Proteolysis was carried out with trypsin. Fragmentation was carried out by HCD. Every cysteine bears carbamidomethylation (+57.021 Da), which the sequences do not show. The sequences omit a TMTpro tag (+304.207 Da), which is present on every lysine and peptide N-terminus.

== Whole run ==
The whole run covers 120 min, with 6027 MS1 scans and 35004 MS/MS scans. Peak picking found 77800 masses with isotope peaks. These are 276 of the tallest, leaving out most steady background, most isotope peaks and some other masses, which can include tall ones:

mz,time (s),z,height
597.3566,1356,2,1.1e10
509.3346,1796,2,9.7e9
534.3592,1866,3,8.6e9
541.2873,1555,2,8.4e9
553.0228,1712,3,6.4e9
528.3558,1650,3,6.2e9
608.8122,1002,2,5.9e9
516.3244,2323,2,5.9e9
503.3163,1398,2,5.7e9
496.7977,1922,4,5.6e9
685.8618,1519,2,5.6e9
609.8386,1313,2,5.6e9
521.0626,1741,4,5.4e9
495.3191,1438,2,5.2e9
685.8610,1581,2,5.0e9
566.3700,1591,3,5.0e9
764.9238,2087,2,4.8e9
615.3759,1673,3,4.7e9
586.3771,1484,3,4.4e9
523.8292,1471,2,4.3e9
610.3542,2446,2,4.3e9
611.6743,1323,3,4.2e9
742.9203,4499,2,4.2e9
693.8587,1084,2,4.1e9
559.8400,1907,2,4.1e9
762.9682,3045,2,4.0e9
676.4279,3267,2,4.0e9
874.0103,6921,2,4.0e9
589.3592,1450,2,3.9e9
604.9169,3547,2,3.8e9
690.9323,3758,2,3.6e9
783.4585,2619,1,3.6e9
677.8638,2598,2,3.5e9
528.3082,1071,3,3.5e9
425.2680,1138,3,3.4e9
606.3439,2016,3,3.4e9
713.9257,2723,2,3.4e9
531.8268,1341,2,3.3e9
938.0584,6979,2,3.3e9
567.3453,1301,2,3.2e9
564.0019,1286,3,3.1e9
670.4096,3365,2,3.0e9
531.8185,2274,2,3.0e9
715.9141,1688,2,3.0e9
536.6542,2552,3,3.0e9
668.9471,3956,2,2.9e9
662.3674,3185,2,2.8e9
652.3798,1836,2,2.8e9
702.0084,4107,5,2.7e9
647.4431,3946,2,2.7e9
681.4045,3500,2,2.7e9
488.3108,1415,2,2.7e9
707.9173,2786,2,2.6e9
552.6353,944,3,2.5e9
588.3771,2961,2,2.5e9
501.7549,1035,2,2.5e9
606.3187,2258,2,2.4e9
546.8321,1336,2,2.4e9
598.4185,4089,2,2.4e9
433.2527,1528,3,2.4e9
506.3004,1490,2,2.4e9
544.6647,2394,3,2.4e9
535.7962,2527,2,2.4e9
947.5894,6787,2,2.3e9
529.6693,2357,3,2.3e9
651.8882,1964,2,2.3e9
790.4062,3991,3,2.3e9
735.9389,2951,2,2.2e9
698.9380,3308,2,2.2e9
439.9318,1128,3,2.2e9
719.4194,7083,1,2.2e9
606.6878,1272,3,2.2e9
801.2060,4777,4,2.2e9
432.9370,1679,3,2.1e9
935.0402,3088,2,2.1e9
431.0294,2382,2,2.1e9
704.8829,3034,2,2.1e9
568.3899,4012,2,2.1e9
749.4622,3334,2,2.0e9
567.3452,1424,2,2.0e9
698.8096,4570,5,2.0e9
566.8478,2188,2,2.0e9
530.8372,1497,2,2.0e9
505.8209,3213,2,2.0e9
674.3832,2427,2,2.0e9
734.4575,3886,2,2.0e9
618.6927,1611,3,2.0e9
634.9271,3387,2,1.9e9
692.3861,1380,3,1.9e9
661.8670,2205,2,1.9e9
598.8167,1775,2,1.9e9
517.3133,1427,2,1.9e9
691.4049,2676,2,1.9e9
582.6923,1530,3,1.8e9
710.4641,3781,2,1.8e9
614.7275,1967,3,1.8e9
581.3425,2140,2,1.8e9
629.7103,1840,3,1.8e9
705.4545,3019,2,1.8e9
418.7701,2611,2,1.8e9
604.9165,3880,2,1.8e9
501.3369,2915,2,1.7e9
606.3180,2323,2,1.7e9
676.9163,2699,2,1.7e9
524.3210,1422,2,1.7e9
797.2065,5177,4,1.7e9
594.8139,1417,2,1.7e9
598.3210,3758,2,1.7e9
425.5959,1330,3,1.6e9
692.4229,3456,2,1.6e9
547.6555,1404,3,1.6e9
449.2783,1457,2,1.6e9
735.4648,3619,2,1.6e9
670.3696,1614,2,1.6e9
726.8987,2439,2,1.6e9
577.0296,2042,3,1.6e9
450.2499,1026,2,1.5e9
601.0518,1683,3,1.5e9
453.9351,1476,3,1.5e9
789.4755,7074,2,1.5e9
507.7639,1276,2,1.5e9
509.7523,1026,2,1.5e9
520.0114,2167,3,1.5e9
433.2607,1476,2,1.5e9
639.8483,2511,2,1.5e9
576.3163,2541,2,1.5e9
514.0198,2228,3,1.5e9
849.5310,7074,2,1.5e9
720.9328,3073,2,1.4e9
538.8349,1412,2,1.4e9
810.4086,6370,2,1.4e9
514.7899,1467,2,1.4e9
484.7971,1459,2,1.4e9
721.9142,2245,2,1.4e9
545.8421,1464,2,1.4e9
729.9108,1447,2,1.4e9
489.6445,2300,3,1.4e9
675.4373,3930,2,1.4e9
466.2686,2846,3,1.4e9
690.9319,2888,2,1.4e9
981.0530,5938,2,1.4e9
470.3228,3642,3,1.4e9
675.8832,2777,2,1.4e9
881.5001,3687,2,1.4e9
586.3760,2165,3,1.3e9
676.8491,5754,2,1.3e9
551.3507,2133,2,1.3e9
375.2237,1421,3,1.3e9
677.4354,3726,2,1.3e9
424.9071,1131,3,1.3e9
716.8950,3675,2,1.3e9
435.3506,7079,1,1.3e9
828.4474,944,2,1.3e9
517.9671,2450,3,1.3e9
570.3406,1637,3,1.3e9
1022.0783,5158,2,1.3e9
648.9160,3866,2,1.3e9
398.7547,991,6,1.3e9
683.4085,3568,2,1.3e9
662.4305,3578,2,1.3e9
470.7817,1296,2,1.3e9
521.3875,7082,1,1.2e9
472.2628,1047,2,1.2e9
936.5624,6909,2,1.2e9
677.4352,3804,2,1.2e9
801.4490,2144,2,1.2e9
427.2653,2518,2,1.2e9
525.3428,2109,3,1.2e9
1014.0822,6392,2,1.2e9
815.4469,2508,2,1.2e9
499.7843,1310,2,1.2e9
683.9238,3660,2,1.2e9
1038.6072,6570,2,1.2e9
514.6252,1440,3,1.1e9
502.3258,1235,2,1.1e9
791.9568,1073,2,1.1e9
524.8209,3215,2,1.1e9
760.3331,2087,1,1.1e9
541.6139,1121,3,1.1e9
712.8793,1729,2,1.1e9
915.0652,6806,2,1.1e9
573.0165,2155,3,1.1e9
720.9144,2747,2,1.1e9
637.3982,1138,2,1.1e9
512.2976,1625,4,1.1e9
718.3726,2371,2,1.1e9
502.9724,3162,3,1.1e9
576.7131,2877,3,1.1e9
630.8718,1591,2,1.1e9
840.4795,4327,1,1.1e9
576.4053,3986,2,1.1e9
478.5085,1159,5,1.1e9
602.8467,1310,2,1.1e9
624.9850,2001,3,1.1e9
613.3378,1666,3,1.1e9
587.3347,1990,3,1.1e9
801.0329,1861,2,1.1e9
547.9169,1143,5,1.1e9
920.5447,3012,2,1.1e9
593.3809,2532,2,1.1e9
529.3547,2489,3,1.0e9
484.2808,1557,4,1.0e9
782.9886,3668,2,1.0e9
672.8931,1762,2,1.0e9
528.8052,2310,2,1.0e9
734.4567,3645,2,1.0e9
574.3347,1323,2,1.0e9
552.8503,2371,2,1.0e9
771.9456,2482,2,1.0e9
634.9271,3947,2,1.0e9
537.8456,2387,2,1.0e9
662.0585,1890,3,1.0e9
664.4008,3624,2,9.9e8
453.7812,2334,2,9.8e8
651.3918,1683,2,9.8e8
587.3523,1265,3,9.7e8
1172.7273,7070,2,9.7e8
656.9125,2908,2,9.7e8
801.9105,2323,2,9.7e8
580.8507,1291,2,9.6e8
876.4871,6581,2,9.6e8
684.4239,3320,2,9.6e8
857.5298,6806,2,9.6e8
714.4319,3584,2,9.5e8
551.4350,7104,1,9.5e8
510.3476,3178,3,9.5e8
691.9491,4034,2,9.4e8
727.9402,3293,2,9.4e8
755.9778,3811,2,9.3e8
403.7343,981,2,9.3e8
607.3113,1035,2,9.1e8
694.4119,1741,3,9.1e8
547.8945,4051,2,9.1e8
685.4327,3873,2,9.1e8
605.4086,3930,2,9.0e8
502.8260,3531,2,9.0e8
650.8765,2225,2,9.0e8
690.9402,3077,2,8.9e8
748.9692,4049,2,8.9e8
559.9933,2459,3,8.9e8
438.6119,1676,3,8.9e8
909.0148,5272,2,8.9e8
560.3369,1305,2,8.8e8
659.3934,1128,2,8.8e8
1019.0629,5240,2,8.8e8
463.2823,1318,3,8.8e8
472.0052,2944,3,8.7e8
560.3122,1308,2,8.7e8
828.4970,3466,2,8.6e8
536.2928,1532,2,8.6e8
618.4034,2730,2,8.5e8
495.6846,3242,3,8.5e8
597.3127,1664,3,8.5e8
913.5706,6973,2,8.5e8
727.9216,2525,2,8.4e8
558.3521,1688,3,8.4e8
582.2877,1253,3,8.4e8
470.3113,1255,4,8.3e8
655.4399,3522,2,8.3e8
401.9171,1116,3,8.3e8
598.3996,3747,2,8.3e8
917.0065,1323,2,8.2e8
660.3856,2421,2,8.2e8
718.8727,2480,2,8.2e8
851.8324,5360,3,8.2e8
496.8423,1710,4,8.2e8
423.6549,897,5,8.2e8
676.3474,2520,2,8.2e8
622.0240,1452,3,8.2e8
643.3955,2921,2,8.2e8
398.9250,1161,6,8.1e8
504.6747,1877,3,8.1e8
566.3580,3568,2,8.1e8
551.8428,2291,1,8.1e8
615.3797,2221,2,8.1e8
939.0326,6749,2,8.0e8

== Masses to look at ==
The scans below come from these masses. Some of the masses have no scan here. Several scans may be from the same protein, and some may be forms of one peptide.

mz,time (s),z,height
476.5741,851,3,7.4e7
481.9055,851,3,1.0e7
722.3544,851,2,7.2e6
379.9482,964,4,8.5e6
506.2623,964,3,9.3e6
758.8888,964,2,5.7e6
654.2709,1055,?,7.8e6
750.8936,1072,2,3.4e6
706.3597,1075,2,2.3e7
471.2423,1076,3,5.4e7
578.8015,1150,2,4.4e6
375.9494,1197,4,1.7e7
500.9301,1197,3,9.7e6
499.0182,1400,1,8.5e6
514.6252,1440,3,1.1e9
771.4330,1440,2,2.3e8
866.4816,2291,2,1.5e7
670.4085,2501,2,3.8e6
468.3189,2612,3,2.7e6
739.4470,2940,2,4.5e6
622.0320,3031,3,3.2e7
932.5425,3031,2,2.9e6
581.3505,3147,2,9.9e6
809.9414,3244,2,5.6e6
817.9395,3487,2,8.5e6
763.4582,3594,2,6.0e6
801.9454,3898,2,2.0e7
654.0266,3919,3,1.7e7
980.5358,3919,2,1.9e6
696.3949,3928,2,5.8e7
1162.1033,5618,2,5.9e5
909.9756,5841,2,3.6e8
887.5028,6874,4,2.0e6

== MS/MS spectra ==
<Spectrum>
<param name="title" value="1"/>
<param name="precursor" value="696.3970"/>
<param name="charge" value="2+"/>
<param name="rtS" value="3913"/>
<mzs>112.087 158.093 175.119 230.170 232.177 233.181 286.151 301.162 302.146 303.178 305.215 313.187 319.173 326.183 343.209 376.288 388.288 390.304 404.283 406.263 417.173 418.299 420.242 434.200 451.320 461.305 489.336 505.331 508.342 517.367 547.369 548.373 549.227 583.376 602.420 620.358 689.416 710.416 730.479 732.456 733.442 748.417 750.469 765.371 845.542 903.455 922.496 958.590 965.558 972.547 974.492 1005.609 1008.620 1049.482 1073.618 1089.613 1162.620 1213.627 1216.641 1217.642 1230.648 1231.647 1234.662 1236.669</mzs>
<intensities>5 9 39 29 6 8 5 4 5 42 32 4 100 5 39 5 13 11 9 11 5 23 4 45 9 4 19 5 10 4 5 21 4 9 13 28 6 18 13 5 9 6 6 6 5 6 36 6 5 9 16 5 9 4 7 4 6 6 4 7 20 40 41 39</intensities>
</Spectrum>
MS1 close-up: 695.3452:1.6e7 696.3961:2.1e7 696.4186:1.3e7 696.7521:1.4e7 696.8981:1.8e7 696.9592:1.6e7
Leading candidate: IALQLDDGSR [99%]
Interpreted peaks: 319.17 is y3, 434.20 is y4, 175.12 is y1, 305.22 is tag ion, 418.30 is b1, 489.34 is b2, 974.49 is y9, 602.42 is b3, 730.48 is b4, 390.30 is a1, 158.09 is y1-17, 1073.62 is b7, 958.59 is b6, 903.46 is y8, 112.09 is imm R-17, 417.17 is y4-17, 302.15 is y3-17, 301.16 is y3-18, 549.23 is y5, 313.19 is internal ALQ

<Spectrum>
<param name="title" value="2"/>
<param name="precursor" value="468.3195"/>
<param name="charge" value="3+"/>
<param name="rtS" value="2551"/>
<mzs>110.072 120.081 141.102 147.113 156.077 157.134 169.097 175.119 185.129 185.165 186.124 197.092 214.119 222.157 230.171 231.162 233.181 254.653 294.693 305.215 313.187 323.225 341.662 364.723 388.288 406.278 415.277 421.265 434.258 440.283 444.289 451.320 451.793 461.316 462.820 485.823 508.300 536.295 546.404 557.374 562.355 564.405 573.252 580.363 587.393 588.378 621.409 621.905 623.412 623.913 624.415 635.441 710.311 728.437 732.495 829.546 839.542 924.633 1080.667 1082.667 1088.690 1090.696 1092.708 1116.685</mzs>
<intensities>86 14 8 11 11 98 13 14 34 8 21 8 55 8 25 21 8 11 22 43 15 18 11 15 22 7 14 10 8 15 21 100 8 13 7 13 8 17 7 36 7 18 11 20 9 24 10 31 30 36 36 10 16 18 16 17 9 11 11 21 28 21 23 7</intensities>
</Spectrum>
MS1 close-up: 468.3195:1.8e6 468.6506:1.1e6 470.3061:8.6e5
Leading candidate: RIPPAIK [99%]
Interpreted peaks: 451.32 is y1, 305.22 is tag ion, 557.37 is b2-17, 231.16 is b1^2+, 564.41 is y2, 829.55 is y5, 732.50 is y4, 415.28 is y5^2+, 461.32 is b1, 635.44 is y3, 839.54 is b5, 546.40 is a2

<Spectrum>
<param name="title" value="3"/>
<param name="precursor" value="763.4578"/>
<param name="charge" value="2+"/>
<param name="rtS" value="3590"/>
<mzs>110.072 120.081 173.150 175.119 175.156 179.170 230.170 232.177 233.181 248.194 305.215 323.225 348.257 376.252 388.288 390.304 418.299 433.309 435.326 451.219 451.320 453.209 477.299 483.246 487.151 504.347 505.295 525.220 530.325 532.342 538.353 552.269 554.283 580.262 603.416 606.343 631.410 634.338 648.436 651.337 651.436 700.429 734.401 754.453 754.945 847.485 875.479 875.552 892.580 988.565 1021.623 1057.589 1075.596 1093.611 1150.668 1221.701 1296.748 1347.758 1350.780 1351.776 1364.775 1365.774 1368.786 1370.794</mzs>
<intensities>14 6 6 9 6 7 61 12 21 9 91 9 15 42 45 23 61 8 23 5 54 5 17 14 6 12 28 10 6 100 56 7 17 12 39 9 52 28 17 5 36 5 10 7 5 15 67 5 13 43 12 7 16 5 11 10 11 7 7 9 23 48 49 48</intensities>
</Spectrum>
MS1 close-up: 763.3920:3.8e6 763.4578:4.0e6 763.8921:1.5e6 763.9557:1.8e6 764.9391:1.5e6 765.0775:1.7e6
Leading candidate: AEEQLLSK [99%]
Interpreted peaks: 305.22 is tag ion, 875.48 is b5, 538.35 is y2, 451.32 is y1, 988.57 is b6, 376.25 is b1, 651.44 is y3, 505.30 is b2, 634.34 is b3, 477.30 is a2, 1075.60 is b7, 348.26 is a1, 847.49 is a5, 892.58 is y5, 1021.62 is y6, 1150.67 is y7, 606.34 is a3, 433.31 is y1-18, 1057.59 is b7-18, 754.45 is precursor-18^2+, 754.95 is precursor-17^2+, 875.55 is y5-17

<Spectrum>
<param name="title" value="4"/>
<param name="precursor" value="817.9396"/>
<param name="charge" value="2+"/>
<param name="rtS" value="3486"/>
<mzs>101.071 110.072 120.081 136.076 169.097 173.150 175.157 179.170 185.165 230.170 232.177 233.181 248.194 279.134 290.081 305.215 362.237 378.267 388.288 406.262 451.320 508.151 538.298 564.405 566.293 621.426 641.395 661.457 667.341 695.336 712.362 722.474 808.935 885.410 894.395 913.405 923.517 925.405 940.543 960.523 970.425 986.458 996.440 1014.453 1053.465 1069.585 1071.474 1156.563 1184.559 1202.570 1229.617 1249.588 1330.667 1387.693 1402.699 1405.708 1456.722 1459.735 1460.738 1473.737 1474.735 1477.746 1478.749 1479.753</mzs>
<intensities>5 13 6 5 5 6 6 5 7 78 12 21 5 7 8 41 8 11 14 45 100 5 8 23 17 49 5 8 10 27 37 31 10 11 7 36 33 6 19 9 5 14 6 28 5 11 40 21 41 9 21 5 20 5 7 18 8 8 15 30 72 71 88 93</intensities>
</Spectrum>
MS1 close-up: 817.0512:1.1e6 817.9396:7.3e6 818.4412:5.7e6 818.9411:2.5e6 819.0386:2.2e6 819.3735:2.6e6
Leading candidate: TCEW(diox)TGLK [90%]
Interpreted peaks: 451.32 is y1, 621.43 is y3, 406.26 is b1, 1184.56 is b7, 305.22 is tag ion, 1071.47 is b6, 913.41 is b4, 923.52 is y5-17, 722.47 is y4, 1014.45 is b5, 695.34 is b3, 564.41 is y2, 1229.62 is y7, 1156.56 is a7, 940.54 is y5, 566.29 is b2, 986.46 is a5, 378.27 is a1, 1069.59 is y6, 885.41 is a4, 667.34 is a3, 808.94 is precursor-18^2+, 290.08 is internal CE, 538.30 is a2, 996.44 is b5-18, 508.15 is internal CEW(diox), 1053.47 is b6-18

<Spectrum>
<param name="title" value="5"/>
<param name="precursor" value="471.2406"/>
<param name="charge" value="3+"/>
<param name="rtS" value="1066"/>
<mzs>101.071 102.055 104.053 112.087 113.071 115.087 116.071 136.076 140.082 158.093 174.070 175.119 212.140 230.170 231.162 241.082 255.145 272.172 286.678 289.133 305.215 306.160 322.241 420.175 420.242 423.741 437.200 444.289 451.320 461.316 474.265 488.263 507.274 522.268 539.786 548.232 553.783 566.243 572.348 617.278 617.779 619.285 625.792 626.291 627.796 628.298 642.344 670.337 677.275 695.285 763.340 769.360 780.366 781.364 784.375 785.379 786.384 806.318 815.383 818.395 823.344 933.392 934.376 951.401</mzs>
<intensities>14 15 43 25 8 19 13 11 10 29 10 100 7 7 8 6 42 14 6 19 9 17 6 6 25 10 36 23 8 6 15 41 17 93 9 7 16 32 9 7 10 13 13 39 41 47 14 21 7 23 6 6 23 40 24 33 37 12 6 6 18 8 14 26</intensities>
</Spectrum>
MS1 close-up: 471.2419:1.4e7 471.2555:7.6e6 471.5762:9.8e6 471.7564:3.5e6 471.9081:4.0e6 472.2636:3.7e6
Leading candidate: RQQEEMMR [99%]
Interpreted peaks: 175.12 is y1, 104.05 is imm M, 488.26 is b5^2+, 437.20 is y3, 566.24 is y4, 158.09 is y1-17, 951.40 is y7, 112.09 is imm R-17, 695.29 is y5, 289.13 is y2-17, 823.34 is y6, 306.16 is y2, 553.78 is b6^2+, 102.06 is imm E, 934.38 is y7-17, 101.07 is imm Q, 806.32 is y6-17, 423.74 is b4^2+, 572.35 is b2-17, 305.22 is tag ion, 933.39 is y7-18, 231.16 is b1^2+, 677.28 is y5-18, 548.23 is y4-18, 286.68 is b2-17^2+, 461.32 is b1, 420.18 is y3-17

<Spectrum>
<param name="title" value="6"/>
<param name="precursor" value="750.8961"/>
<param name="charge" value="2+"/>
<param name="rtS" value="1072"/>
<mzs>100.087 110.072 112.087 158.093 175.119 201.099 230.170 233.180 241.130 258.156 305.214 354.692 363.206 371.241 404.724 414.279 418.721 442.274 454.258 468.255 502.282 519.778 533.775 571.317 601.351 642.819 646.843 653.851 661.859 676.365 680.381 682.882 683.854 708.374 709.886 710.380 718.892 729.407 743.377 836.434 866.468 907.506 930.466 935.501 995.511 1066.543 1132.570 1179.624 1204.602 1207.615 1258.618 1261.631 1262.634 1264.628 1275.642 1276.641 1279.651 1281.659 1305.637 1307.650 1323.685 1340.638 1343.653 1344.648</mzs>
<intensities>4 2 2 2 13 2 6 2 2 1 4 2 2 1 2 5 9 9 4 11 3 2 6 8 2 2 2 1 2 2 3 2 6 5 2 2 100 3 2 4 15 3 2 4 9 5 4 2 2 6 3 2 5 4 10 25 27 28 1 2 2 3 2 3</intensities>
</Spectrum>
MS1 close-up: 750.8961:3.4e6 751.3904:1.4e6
Leading candidate: HEHQVMLM(ox)R [90%]
Interpreted peaks: 718.89 is precursor-64^2+, 866.47 is y7-64, 175.12 is y1, 468.26 is b5^2+, 995.51 is y8-64, 442.27 is b1, 418.72 is b4^2+, 571.32 is b2, 533.78 is b6^2+, 414.28 is a1, 708.37 is b3, 1066.54 is b6, 305.21 is tag ion, 935.50 is b5, 836.43 is b4, 729.41 is y6-64, 502.28 is y4-64, 907.51 is a5, 680.38 is a3, 112.09 is imm R-17, 110.07 is imm H, 601.35 is y5-64, 1179.62 is b7, 158.09 is y1-17, 930.47 is y7, 258.16 is y2-64, 371.24 is y3-64

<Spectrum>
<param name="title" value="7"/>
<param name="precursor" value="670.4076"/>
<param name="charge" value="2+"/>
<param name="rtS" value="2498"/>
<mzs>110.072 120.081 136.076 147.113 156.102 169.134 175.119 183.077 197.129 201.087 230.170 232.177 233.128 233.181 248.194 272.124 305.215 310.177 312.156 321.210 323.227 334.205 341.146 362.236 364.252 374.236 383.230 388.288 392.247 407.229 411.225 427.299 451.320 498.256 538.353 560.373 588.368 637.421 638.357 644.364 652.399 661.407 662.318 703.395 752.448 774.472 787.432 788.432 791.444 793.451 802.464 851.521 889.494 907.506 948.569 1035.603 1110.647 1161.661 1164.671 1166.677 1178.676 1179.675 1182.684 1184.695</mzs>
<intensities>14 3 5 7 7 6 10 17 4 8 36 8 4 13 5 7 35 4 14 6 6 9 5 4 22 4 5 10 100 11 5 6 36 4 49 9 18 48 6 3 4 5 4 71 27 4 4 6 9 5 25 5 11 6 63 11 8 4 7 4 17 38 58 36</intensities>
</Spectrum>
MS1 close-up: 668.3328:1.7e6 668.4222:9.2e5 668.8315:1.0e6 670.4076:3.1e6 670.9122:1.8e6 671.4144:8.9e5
Leading candidate: SPVDVSK [99%]
Interpreted peaks: 392.25 is b1, 703.40 is b4, 948.57 is y6, 538.35 is y2, 637.42 is y3, 451.32 is y1, 305.22 is tag ion, 752.45 is y4, 802.46 is b5, 364.25 is a1, 588.37 is b3, 312.16 is internal PVD, 889.49 is b6, 560.37 is a3, 169.13 is internal PV-28, 411.23 is internal PVDV, 661.41 is precursor-18^2+, 851.52 is y5, 498.26 is internal PVDVS, 197.13 is internal PV, 774.47 is a5

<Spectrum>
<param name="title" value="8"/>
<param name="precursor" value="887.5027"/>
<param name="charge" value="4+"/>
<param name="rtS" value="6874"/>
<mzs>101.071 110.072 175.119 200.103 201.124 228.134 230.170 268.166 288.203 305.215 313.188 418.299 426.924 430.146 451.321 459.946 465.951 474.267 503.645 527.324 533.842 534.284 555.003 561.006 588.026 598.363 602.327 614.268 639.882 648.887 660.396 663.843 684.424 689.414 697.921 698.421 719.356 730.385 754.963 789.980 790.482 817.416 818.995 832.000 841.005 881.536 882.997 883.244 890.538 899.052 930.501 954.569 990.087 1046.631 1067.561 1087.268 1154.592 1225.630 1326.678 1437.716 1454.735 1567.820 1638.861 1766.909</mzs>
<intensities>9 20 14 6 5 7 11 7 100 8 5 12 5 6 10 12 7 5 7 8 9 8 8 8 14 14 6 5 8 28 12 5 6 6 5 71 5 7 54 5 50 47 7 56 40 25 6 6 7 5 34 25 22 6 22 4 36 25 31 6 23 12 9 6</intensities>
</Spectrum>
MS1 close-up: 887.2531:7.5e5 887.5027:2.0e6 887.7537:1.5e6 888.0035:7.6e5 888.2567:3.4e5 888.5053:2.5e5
Leading candidate: LSKEETVLATVQALQTASHLSQQADLR picked at isotope +1 [99%]
Interpreted peaks: 288.20 is y2, 698.42 is b7^2+, 832.00 is b10-18^2+, 754.96 is b8^2+, 790.48 is b9^2+, 817.42 is y7, 841.01 is b10^2+, 1154.59 is y10, 930.50 is y8, 1326.68 is y12, 648.89 is b6^2+, 954.57 is b12^2+, 1225.63 is y11, 881.54 is b11-18^2+, 1454.74 is y13, 1067.56 is y9, 990.09 is b13^2+, 110.07 is imm H, 175.12 is y1, 598.36 is b5^2+, 1567.82 is y14, 418.30 is b1, 101.07 is imm Q, 1638.86 is y15, 533.84 is b4^2+, 639.88 is b6-18^2+, 305.22 is tag ion, 534.28 is y9^2+, 730.39 is y6, 228.13 is internal VQ, 890.54 is b11^2+, 689.41 is b7-18^2+, 602.33 is y5, 200.10 is internal QA, 883.24 is precursor-17^4+ isotope, 1766.91 is y16, 1437.72 is y13-17, 883.00 is precursor-17^4+, 1046.63 is b14^2+, 201.12 is internal TV, 719.36 is y13-17^2+, 663.84 is y12^2+, 313.19 is internal QAL, 474.27 is y4

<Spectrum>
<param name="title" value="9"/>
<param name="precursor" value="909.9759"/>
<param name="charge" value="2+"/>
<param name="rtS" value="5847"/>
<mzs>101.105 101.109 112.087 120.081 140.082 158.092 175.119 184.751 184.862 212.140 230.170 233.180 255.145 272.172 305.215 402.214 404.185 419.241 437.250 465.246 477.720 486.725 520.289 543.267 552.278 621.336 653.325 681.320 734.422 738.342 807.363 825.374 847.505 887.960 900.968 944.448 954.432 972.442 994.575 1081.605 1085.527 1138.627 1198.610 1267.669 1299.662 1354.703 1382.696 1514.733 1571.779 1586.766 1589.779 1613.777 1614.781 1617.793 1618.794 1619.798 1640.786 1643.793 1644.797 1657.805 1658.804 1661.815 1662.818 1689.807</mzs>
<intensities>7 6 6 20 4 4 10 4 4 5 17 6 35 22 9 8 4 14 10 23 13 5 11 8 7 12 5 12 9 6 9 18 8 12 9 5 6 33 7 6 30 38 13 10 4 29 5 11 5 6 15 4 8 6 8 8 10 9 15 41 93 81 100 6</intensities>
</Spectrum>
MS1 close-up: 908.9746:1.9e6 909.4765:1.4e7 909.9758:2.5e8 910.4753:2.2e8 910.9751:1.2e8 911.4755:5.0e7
Leading candidate: CSEGSFLLTTFPR [99%]
Interpreted peaks: 1138.63 is y10, 255.15 is y2-17, 972.44 is b6, 1085.53 is b7, 1354.70 is y12, 465.25 is b1, 272.17 is y2, 120.08 is imm F, 825.37 is b5, 419.24 is y3, 1198.61 is b8, 621.34 is y5, 681.32 is b3, 520.29 is y4, 1267.67 is y11, 437.25 is a1, 175.12 is y1, 305.22 is tag ion, 734.42 is y6, 900.97 is precursor-18^2+, 807.36 is b5-18, 847.51 is y7, 402.21 is y3-17, 994.58 is y8, 552.28 is b2, 1081.61 is y9, 112.09 is imm R-17, 738.34 is b4, 954.43 is b6-18, 944.45 is a6, 653.33 is a3, 1382.70 is b10-18, 1299.66 is b9, 158.09 is y1-17

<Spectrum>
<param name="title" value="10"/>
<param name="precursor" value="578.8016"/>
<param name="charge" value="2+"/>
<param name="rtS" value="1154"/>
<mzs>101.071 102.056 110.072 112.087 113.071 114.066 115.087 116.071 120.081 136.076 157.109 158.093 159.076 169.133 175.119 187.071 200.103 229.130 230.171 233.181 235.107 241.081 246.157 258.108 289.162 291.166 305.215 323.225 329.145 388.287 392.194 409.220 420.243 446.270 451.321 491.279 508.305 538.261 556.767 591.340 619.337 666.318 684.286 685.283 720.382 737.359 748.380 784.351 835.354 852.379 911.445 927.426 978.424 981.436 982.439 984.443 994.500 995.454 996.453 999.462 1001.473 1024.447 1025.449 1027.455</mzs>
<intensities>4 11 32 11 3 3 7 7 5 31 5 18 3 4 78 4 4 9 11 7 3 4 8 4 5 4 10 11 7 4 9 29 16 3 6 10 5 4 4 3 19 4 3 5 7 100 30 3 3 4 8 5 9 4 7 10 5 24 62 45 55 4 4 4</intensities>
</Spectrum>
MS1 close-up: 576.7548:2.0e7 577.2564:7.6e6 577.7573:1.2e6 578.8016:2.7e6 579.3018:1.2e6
Leading candidate: DAQEYAR [99%]
Interpreted peaks: 737.36 is y6, 175.12 is y1, 136.08 is imm Y, 748.38 is b4, 409.22 is y3, 619.34 is b3, 158.09 is y1-17, 420.24 is b1, 102.06 is imm E, 112.09 is imm R-17, 491.28 is b2, 305.22 is tag ion, 229.13 is y2-17, 392.19 is y3-17, 246.16 is y2, 911.45 is b5, 720.38 is a4, 329.15 is internal AQE, 157.11 is y1-18, 200.10 is internal AQ, 101.07 is imm Q, 666.32 is y5, 258.11 is internal QE, 538.26 is y4, 591.34 is a3, 235.11 is internal YA

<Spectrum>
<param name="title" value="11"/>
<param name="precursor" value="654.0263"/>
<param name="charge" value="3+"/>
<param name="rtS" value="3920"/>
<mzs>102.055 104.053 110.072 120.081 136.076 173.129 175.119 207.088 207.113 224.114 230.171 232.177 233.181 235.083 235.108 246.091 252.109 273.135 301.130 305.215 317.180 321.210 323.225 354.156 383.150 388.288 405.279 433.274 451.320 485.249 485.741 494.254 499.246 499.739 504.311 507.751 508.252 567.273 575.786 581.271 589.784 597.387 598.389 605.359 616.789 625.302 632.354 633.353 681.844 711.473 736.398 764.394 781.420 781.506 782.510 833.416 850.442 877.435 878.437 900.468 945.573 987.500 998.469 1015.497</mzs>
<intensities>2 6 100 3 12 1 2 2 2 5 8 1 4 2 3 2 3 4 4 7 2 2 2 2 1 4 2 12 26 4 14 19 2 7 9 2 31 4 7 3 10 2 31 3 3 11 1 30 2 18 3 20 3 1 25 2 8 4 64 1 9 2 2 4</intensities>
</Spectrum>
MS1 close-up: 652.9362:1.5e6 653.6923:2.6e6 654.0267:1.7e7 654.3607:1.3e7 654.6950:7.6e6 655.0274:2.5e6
Leading candidate: QAEMNHYALFK [99%]
Interpreted peaks: 110.07 is imm H, 878.44 is b5, 508.25 is b6^2+, 598.39 is y2, 633.35 is b3, 451.32 is y1, 782.51 is y4, 764.39 is b4, 711.47 is y3, 136.08 is imm Y, 433.27 is b1, 625.30 is b8^2+, 589.78 is b7^2+, 504.31 is b2, 945.57 is y5, 850.44 is a5, 305.22 is tag ion, 499.74 is b6-17^2+, 104.05 is imm M, 224.11 is internal NH-28, 301.13 is internal HY, 273.14 is internal HY-28, 485.25 is internal HYAL, 1015.50 is b6, 581.27 is b7-17^2+, 235.11 is internal YA, 616.79 is b8-17^2+, 605.36 is a3, 120.08 is imm F, 252.11 is internal NH, 736.40 is a4, 998.47 is b6-17, 246.09 is internal MN, 499.25 is b6-18^2+, 102.06 is imm E, 405.28 is a1, 207.11 is internal YA-28, 987.50 is a6, 681.84 is b9^2+, 383.15 is internal MNH

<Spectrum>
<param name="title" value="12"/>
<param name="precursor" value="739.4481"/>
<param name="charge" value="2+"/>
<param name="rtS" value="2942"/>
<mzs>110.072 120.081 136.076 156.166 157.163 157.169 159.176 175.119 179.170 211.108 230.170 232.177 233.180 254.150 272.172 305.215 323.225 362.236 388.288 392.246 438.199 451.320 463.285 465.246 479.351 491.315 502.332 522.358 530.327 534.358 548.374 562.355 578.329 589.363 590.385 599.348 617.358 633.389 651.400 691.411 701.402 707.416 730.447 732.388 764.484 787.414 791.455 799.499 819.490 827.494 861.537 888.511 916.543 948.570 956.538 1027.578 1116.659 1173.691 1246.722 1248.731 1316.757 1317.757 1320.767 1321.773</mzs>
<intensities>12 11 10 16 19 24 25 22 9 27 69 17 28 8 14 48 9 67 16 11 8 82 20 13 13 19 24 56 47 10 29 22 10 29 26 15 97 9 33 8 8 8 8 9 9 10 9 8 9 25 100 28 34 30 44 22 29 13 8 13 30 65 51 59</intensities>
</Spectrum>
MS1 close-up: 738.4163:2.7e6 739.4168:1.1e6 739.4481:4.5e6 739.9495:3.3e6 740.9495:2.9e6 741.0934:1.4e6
Leading candidate: GPASPLEAK [99%]
Interpreted peaks: 861.54 is y5, 617.36 is b4, 451.32 is y1, 362.24 is b1, 522.36 is y2, 305.22 is tag ion, 530.33 is b3, 956.54 is b7, 651.40 is y3, 948.57 is y6, 1116.66 is y8, 589.36 is a4, 827.49 is b6, 502.33 is a3, 1027.58 is b8, 599.35 is b4-18, 764.48 is y4, 633.39 is y3-18, 730.45 is precursor-18^2+, 799.50 is a6

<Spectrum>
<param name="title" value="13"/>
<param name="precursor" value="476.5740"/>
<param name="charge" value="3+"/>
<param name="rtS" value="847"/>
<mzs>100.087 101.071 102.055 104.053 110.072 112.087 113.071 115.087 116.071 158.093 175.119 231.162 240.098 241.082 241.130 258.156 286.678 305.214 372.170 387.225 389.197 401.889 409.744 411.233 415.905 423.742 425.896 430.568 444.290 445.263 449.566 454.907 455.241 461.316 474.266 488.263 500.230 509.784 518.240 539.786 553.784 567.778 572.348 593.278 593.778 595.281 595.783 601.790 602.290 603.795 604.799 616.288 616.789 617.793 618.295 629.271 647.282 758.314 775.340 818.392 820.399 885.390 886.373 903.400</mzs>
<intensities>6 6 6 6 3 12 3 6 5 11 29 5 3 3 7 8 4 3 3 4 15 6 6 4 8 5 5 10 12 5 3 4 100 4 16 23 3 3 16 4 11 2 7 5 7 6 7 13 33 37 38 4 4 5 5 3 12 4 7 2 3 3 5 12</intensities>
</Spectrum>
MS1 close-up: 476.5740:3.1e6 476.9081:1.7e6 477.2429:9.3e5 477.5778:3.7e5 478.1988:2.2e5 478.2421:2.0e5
Against scan 5, this peptide measures about 16.00 Da heavier. The peaks in common include that scan's b1, b1^2+, b4^2+, b5^2+, b6^2+ and y1.
Leading candidate: RQQEEMM(ox)R [80%]; alternatively RQQEEM(ox)MR [15%]
These differ only in where the modification sits.
Interpreted peaks for the first candidate: 455.24 is precursor-64^3+, 175.12 is y1, 488.26 is b5^2+, 518.24 is y4-64, 389.20 is y3-64, 903.40 is y7-64, 647.28 is y5-64, 112.09 is imm R-17, 158.09 is y1-17, 553.78 is b6^2+, 258.16 is y2-64, 775.34 is y6-64, 572.35 is b2-17, 104.05 is imm M, 101.07 is imm Q, 102.06 is imm E, 618.30 is b7-18^2+, 231.16 is b1^2+, 423.74 is b4^2+, 286.68 is b2-17^2+, 461.32 is b1, 305.21 is tag ion

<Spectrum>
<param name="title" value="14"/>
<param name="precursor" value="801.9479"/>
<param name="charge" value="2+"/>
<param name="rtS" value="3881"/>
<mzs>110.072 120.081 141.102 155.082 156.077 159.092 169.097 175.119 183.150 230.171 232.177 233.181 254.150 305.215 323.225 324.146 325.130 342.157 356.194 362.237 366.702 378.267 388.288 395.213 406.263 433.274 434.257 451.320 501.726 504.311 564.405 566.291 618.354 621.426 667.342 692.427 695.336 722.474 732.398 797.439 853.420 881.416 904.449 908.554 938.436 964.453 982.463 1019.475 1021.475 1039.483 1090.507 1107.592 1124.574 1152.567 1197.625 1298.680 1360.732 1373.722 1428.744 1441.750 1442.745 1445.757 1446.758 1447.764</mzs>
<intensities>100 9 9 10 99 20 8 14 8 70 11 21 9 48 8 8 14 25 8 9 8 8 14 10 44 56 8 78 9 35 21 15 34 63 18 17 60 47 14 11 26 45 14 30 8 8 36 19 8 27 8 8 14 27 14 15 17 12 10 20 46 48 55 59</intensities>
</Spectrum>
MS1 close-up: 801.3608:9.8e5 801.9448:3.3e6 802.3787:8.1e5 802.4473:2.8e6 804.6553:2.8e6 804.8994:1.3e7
Relative to scan 4, the neutral mass is about 31.98 Da lighter. Recurring here: that scan's b1, b2, b3, y1, y2, y3 and y4. Shifted by that mass: scan 4's b4 to 881.42, b5 to 982.46, b6 to 1039.48, b7 to 1152.57, y5 to 908.55.
Leading candidate: TCEWTGLK [99%]
Interpreted peaks: 451.32 is y1, 621.43 is y3, 695.34 is b3, 305.22 is tag ion, 722.47 is y4, 881.42 is b4, 406.26 is b1, 982.46 is b5, 908.55 is y5, 1152.57 is b7, 1039.48 is b6, 853.42 is a4, 564.41 is y2, 159.09 is imm W, 667.34 is a3, 566.29 is b2, 1197.63 is y7, 1124.57 is a7, 964.45 is b5-18, 378.27 is a1, 1021.48 is b6-18

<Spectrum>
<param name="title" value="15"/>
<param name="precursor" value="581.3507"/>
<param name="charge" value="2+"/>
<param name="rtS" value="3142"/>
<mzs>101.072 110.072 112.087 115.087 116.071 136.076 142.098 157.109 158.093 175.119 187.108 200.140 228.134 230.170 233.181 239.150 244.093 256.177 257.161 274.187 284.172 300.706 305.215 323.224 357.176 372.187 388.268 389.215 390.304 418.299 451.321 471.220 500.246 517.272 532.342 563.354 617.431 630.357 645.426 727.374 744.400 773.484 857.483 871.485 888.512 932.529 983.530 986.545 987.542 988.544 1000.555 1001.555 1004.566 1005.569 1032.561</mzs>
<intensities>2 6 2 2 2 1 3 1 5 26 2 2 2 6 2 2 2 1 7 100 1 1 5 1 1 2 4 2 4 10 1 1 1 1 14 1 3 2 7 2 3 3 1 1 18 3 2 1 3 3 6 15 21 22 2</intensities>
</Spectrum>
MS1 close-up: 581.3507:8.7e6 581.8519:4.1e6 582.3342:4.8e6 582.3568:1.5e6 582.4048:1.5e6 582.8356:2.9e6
Leading candidate: LNIQDVR [99%]
Interpreted peaks: 274.19 is y2, 175.12 is y1, 888.51 is b5, 532.34 is b2, 418.30 is b1, 257.16 is y2-17, 645.43 is b3, 158.09 is y1-17, 305.22 is tag ion, 390.30 is a1, 744.40 is y6, 617.43 is a3, 773.48 is b4, 727.37 is y6-17, 228.13 is internal NI, 244.09 is internal QD, 112.09 is imm R-17, 372.19 is y3-17, 389.22 is y3, 200.14 is internal NI-28, 630.36 is y5, 101.07 is imm Q, 871.49 is b5-17, 471.22 is internal NIQD, 500.25 is y4-17, 517.27 is y4, 357.18 is internal IQD, 256.18 is y2-18, 157.11 is y1-18

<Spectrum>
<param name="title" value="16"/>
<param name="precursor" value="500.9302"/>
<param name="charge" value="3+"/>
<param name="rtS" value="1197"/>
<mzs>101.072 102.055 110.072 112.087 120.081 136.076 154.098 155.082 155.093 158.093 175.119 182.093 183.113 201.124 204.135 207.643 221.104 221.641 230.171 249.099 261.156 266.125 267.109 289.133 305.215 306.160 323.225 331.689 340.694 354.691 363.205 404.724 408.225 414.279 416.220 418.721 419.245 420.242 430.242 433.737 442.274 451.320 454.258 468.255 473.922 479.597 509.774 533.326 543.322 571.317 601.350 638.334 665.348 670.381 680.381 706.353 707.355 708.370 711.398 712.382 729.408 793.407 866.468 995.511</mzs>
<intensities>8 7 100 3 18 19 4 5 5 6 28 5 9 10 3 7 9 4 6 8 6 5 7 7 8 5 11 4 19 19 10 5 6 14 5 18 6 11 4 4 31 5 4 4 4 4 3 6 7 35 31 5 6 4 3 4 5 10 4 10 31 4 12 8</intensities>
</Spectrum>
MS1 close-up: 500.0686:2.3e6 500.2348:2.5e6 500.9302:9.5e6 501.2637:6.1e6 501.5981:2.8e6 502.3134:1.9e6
The same neutral mass as scan 6, at another charge, but 2 min later. A modification may sit on another residue here, which would move the fragments between the two sites. Shared peaks include scan 6's b1, b2, b3, b4^2+, b5^2+ and y1.
Leading candidate: HEHQVM(ox)LMR [99%]
Interpreted peaks: 110.07 is imm H, 571.32 is b2, 729.41 is y6-64, 601.35 is y5-64, 442.27 is b1, 175.12 is y1, 354.69 is b3^2+, 418.72 is b4^2+, 414.28 is a1, 866.47 is y7-64, 708.37 is b3, 101.07 is imm Q, 305.22 is tag ion, 995.51 is y8-64, 249.10 is internal EH-18, 289.13 is y2-17, 543.32 is a2, 102.06 is imm E, 267.11 is internal EH, 158.09 is y1-17, 665.35 is y5, 419.25 is y3, 266.13 is internal HQ, 306.16 is y2, 221.64 is b1^2+, 468.26 is b5^2+, 793.41 is y6, 479.60 is precursor-64^3+, 112.09 is imm R-17, 680.38 is a3

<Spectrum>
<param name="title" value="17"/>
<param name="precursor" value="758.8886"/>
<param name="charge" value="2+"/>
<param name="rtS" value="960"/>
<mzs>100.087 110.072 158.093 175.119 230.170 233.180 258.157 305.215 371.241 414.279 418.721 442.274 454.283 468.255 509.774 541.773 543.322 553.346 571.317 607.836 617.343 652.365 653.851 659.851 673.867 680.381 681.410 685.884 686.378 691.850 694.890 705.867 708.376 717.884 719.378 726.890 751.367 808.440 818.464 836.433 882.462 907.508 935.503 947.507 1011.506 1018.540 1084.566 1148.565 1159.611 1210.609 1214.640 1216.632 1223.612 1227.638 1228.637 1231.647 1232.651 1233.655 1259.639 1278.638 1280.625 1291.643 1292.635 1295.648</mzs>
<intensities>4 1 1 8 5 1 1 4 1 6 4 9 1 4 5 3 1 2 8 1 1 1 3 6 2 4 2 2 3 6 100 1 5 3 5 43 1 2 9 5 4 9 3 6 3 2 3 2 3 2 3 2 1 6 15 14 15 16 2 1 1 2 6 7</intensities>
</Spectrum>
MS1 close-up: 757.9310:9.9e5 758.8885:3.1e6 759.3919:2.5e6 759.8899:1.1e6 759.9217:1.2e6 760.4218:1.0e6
Compared with scan 6, the neutral mass is about 15.98 Da heavier. Shared peaks include scan 6's b1, b2, b3, b4, b4^2+, b5, b5^2+ and y1. Moved by the same mass, divided by the ion's charge: that scan's b6^2+ to 541.77.
Leading candidate: HEHQVM(ox)LM(ox)R [99%]
Interpreted peaks: 726.89 is precursor-64^2+, 907.51 is a5, 442.27 is b1, 175.12 is y1, 571.32 is b2, 414.28 is a1, 836.43 is b4, 708.38 is b3, 468.26 is b5^2+, 418.72 is b4^2+, 882.46 is y7-64, 680.38 is a3, 305.22 is tag ion, 935.50 is b5, 541.77 is b6^2+, 1011.51 is y8-64, 1018.54 is b6-64, 808.44 is a4, 158.09 is y1-17, 110.07 is imm H, 371.24 is y3-64, 258.16 is y2-64, 617.34 is y5-64, 543.32 is a2

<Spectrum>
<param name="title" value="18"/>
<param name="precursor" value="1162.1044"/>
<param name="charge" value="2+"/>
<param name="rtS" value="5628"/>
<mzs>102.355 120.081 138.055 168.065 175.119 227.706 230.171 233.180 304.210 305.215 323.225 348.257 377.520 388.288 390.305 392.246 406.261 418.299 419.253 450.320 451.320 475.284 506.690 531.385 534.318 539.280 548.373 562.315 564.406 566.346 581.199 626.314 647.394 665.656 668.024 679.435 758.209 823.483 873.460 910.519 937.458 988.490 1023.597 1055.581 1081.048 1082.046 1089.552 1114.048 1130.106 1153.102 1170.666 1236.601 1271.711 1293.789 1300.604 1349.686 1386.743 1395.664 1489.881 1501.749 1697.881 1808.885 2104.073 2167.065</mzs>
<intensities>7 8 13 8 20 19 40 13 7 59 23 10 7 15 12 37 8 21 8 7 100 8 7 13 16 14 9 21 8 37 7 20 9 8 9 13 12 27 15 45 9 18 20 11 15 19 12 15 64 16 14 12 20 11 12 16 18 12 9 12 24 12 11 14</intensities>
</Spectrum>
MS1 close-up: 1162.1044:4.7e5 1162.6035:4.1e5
Leading candidate: SM(ox)SPVDDTFISGSLDK [99%]
Interpreted peaks: 451.32 is y1, 1130.11 is precursor-64^2+, 305.22 is tag ion, 910.52 is y6, 392.25 is b1, 566.35 is y2, 823.48 is y5, 1697.88 is y13, 562.32 is b3-64, 1271.71 is y9, 1023.60 is y7, 626.31 is b3, 1386.74 is y10, 988.49 is b7-64, 1153.10 is precursor-18^2+, 1349.69 is b10-64, 873.46 is b6-64, 539.28 is b2, 1170.67 is y8, 679.44 is y3, 1300.60 is b9, 1395.66 is b10-18, 1808.89 is b15-64, 1236.60 is b9-64, 937.46 is b6, 120.08 is imm F, 475.28 is b2-64

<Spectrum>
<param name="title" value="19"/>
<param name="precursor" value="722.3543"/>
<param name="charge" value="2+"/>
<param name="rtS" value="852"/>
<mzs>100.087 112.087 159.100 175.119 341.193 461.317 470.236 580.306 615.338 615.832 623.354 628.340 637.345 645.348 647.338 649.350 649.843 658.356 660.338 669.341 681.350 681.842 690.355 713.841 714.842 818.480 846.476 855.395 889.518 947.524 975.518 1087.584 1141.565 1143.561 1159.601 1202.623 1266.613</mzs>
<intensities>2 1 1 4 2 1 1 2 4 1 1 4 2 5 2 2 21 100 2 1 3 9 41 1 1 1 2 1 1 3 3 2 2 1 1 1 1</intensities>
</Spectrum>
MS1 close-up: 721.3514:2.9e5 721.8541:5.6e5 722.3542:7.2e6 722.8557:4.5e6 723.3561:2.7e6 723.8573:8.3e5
Leading candidate: RQQEEM(ox)M(ox)R [90%]
Interpreted peaks: 690.36 is precursor-64^2+, 175.12 is y1, 947.52 is a5, 975.52 is b5, 846.48 is b4, 818.48 is a4, 461.32 is b1, 112.09 is imm R-17, 713.84 is precursor-17^2+

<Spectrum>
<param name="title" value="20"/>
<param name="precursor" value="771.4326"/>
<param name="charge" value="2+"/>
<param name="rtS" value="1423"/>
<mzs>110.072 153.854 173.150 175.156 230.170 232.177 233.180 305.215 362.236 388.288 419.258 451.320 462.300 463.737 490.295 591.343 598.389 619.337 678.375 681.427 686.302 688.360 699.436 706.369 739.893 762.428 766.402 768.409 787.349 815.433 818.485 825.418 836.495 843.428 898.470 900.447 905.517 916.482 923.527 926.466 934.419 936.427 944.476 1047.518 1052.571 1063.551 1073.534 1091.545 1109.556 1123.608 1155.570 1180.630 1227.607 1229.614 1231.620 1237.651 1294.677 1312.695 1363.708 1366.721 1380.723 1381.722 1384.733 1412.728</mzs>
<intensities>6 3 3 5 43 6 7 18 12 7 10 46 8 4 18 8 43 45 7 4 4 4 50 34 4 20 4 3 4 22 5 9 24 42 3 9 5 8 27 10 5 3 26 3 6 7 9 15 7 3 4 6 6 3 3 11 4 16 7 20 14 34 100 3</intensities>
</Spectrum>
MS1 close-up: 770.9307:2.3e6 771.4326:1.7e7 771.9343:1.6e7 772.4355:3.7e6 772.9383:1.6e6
Leading candidate: GGAESHTFK [99%]
Interpreted peaks: 699.44 is y3, 451.32 is y1, 619.34 is b4, 598.39 is y2, 843.43 is b6, 706.37 is b5, 923.53 is y5, 944.48 is b7, 836.50 is y4, 815.43 is a6, 762.43 is precursor-18^2+, 305.22 is tag ion, 490.30 is b3, 1091.55 is b8, 362.24 is b1, 926.47 is b7-18, 419.26 is b2, 825.42 is b6-18, 1073.53 is b8-18, 462.30 is a3, 591.34 is a4, 916.48 is a7, 1063.55 is a8, 678.38 is a5, 110.07 is imm H, 1180.63 is y8, 1052.57 is y6, 905.52 is y5-18, 818.49 is y4-18, 463.74 is b7-18^2+, 688.36 is b5-18, 681.43 is y3-18, 1123.61 is y7

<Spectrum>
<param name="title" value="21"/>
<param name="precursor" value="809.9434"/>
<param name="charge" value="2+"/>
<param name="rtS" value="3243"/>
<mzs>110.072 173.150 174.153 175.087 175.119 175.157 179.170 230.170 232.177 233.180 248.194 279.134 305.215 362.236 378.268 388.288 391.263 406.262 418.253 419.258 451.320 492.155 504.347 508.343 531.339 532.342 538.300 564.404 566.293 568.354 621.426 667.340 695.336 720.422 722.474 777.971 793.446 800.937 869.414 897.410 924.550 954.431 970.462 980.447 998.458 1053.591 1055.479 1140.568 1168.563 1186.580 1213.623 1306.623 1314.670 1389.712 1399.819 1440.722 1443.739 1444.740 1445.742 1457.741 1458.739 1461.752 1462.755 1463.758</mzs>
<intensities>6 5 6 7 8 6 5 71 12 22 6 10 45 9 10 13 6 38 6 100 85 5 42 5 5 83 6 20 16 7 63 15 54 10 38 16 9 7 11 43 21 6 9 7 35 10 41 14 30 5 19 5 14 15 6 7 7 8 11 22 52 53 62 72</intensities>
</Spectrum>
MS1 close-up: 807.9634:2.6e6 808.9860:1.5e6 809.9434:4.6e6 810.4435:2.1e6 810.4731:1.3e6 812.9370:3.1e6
Against scan 14, this peptide measures about 15.99 Da heavier. The peaks in common include scan 14's b1, b2, b3, y1, y2, y3 and y4. Shifted by that mass: that scan's b4 to 897.41, b5 to 998.46, b6 to 1055.48, b7 to 1168.56, y5 to 924.55.
Leading candidate: TCEW(ox)TGLK [90%]
Interpreted peaks: 451.32 is y1, 621.43 is y3, 695.34 is b3, 305.22 is tag ion, 897.41 is b4, 1055.48 is b6, 722.47 is y4, 406.26 is b1, 998.46 is b5, 1168.56 is b7, 924.55 is y5, 564.40 is y2, 1213.62 is y7, 566.29 is b2, 667.34 is a3, 1140.57 is a7, 869.41 is a4, 378.27 is a1, 1053.59 is y6, 970.46 is a5, 980.45 is b5-18, 800.94 is precursor-18^2+, 538.30 is a2, 492.16 is internal CEW(ox)

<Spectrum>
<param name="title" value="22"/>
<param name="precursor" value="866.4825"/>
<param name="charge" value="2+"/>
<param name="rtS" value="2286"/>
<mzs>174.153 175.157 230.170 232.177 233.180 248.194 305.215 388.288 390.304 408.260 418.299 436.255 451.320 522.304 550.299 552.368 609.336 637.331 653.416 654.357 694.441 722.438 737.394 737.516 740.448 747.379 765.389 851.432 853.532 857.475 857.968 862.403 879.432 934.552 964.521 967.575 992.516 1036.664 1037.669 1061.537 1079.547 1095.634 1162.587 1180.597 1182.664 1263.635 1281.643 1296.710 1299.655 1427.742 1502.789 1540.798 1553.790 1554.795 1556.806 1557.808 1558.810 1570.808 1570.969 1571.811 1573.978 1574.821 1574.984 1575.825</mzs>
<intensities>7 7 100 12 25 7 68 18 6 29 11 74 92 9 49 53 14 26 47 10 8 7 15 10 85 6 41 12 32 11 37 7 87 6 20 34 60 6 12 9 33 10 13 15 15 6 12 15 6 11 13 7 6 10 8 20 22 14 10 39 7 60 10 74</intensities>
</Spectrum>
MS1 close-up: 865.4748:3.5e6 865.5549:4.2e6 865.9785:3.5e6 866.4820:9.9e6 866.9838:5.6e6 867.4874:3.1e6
Leading candidate: MNSQNLSTTK [99%]
Interpreted peaks: 451.32 is y1, 879.43 is b5, 740.45 is y4, 436.26 is b1, 305.22 is tag ion, 992.52 is b6, 552.37 is y2, 550.30 is b2, 653.42 is y3, 765.39 is b4, 857.97 is precursor-17^2+, 967.58 is y6, 1079.55 is b7, 853.53 is y5, 408.26 is a1, 637.33 is b3, 964.52 is a6, 1296.71 is y9, 1180.60 is b8, 1182.66 is y8, 737.39 is a4, 609.34 is a3, 1162.59 is b8-18, 1281.64 is b9, 851.43 is a5, 857.48 is precursor-18^2+, 1095.63 is y7, 522.30 is a2, 1061.54 is b7-18, 862.40 is b5-17, 722.44 is y4-18, 747.38 is b4-18, 1263.64 is b9-18

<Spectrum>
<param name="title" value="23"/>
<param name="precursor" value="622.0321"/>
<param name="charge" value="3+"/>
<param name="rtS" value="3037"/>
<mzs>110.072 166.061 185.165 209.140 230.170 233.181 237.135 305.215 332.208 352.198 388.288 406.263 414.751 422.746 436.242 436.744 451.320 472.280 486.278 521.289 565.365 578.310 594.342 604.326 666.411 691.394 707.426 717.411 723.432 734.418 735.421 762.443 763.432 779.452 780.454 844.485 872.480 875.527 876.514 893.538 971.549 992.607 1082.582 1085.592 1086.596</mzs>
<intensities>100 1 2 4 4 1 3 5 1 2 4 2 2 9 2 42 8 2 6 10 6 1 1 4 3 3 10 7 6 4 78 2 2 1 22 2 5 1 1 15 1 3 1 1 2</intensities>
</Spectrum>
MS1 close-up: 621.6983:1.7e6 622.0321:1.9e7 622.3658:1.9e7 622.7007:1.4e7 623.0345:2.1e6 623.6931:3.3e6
Leading candidate: TDTLHVIGGTNK [99%]
Interpreted peaks: 110.07 is imm H, 735.42 is b4, 436.74 is b5^2+, 780.45 is y5, 893.54 is y6, 707.43 is a4, 521.29 is b2, 451.32 is y1, 717.41 is b4-18, 486.28 is b6^2+, 723.43 is y4, 565.37 is y2, 872.48 is b5, 305.22 is tag ion, 604.33 is b3-18, 209.14 is internal HV-28, 992.61 is y7, 237.14 is internal HV, 666.41 is y3, 844.49 is a5, 762.44 is y5-18, 352.20 is internal TLH, 406.26 is b1, 763.43 is y5-17, 875.53 is y6-18, 876.51 is y6-17, 971.55 is b6, 594.34 is a3

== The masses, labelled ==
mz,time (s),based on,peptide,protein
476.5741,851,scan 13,RQQEEMM(ox)R (site uncertain),NONO
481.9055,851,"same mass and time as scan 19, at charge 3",RQQEEM(ox)M(ox)R,NONO
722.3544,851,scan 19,RQQEEM(ox)M(ox)R,NONO
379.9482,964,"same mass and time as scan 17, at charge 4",HEHQVM(ox)LM(ox)R,NONO
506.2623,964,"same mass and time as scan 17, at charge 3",HEHQVM(ox)LM(ox)R,NONO
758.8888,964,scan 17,HEHQVM(ox)LM(ox)R,NONO
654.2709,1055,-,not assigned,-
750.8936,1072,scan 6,HEHQVMLM(ox)R,NONO
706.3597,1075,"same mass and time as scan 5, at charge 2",RQQEEMMR,NONO
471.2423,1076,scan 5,RQQEEMMR,NONO
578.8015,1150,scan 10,DAQEYAR,IFT88
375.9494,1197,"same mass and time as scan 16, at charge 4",HEHQVM(ox)LMR,NONO
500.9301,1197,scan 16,HEHQVM(ox)LMR,NONO
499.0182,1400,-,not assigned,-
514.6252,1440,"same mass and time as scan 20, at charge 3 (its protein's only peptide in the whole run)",GGAESHTFK,CRIP1 (rests on one peptide)
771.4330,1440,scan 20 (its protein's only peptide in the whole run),GGAESHTFK,CRIP1 (rests on one peptide)
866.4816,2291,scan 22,MNSQNLSTTK,WDR89
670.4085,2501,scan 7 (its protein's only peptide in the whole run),SPVDVSK,KDM4A (rests on one peptide)
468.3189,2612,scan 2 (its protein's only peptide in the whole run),RIPPAIK,COPS8 (rests on one peptide)
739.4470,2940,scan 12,GPASPLEAK,IFT88
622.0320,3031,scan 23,TDTLHVIGGTNK,WDR89
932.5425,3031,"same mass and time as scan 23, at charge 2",TDTLHVIGGTNK,WDR89
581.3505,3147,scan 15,LNIQDVR,WDR89
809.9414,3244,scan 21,TCEW(ox)TGLK,WDR82
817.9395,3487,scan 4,TCEW(diox)TGLK,WDR82
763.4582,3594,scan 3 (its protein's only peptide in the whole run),AEEQLLSK,MCRS1 (rests on one peptide)
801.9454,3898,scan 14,TCEWTGLK,WDR82
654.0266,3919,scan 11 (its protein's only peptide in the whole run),QAEMNHYALFK,C17orf75 (rests on one peptide)
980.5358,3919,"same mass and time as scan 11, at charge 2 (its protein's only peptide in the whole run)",QAEMNHYALFK,C17orf75 (rests on one peptide)
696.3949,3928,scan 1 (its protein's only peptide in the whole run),IALQLDDGSR,ASPSCR1 (rests on one peptide)
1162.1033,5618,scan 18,SM(ox)SPVDDTFISGSLDK,WDR82
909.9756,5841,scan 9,CSEGSFLLTTFPR,NONO
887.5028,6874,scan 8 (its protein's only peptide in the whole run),LSKEETVLATVQALQTASHLSQQADLR picked at isotope +1,RPN2 (rests on one peptide)

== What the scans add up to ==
- Scans 4, 14, 18 and 21: 2 peptides of WD repeat-containing protein 82 (WDR82, Q6UXN9). These scans cover residues 114-129 and 194-201 of its 313 residues.
- Scans 5, 6, 9, 13, 16, 17 and 19: 3 peptides of Non-POU domain-containing octamer-binding protein (NONO, Q15233). These scans cover residues 208-220, 305-313 and 357-364 of its 471 residues.
- Scans 10 and 12: 2 peptides of Intraflagellar transport protein 88 homolog (IFT88, Q13099). These scans cover residues 121-129 and 705-711 of its 824 residues.
- Scans 15, 22 and 23: 3 peptides of WD repeat-containing protein 89 (WDR89, Q96FK6). These scans cover residues 150-159, 258-264 and 286-297 of its 387 residues.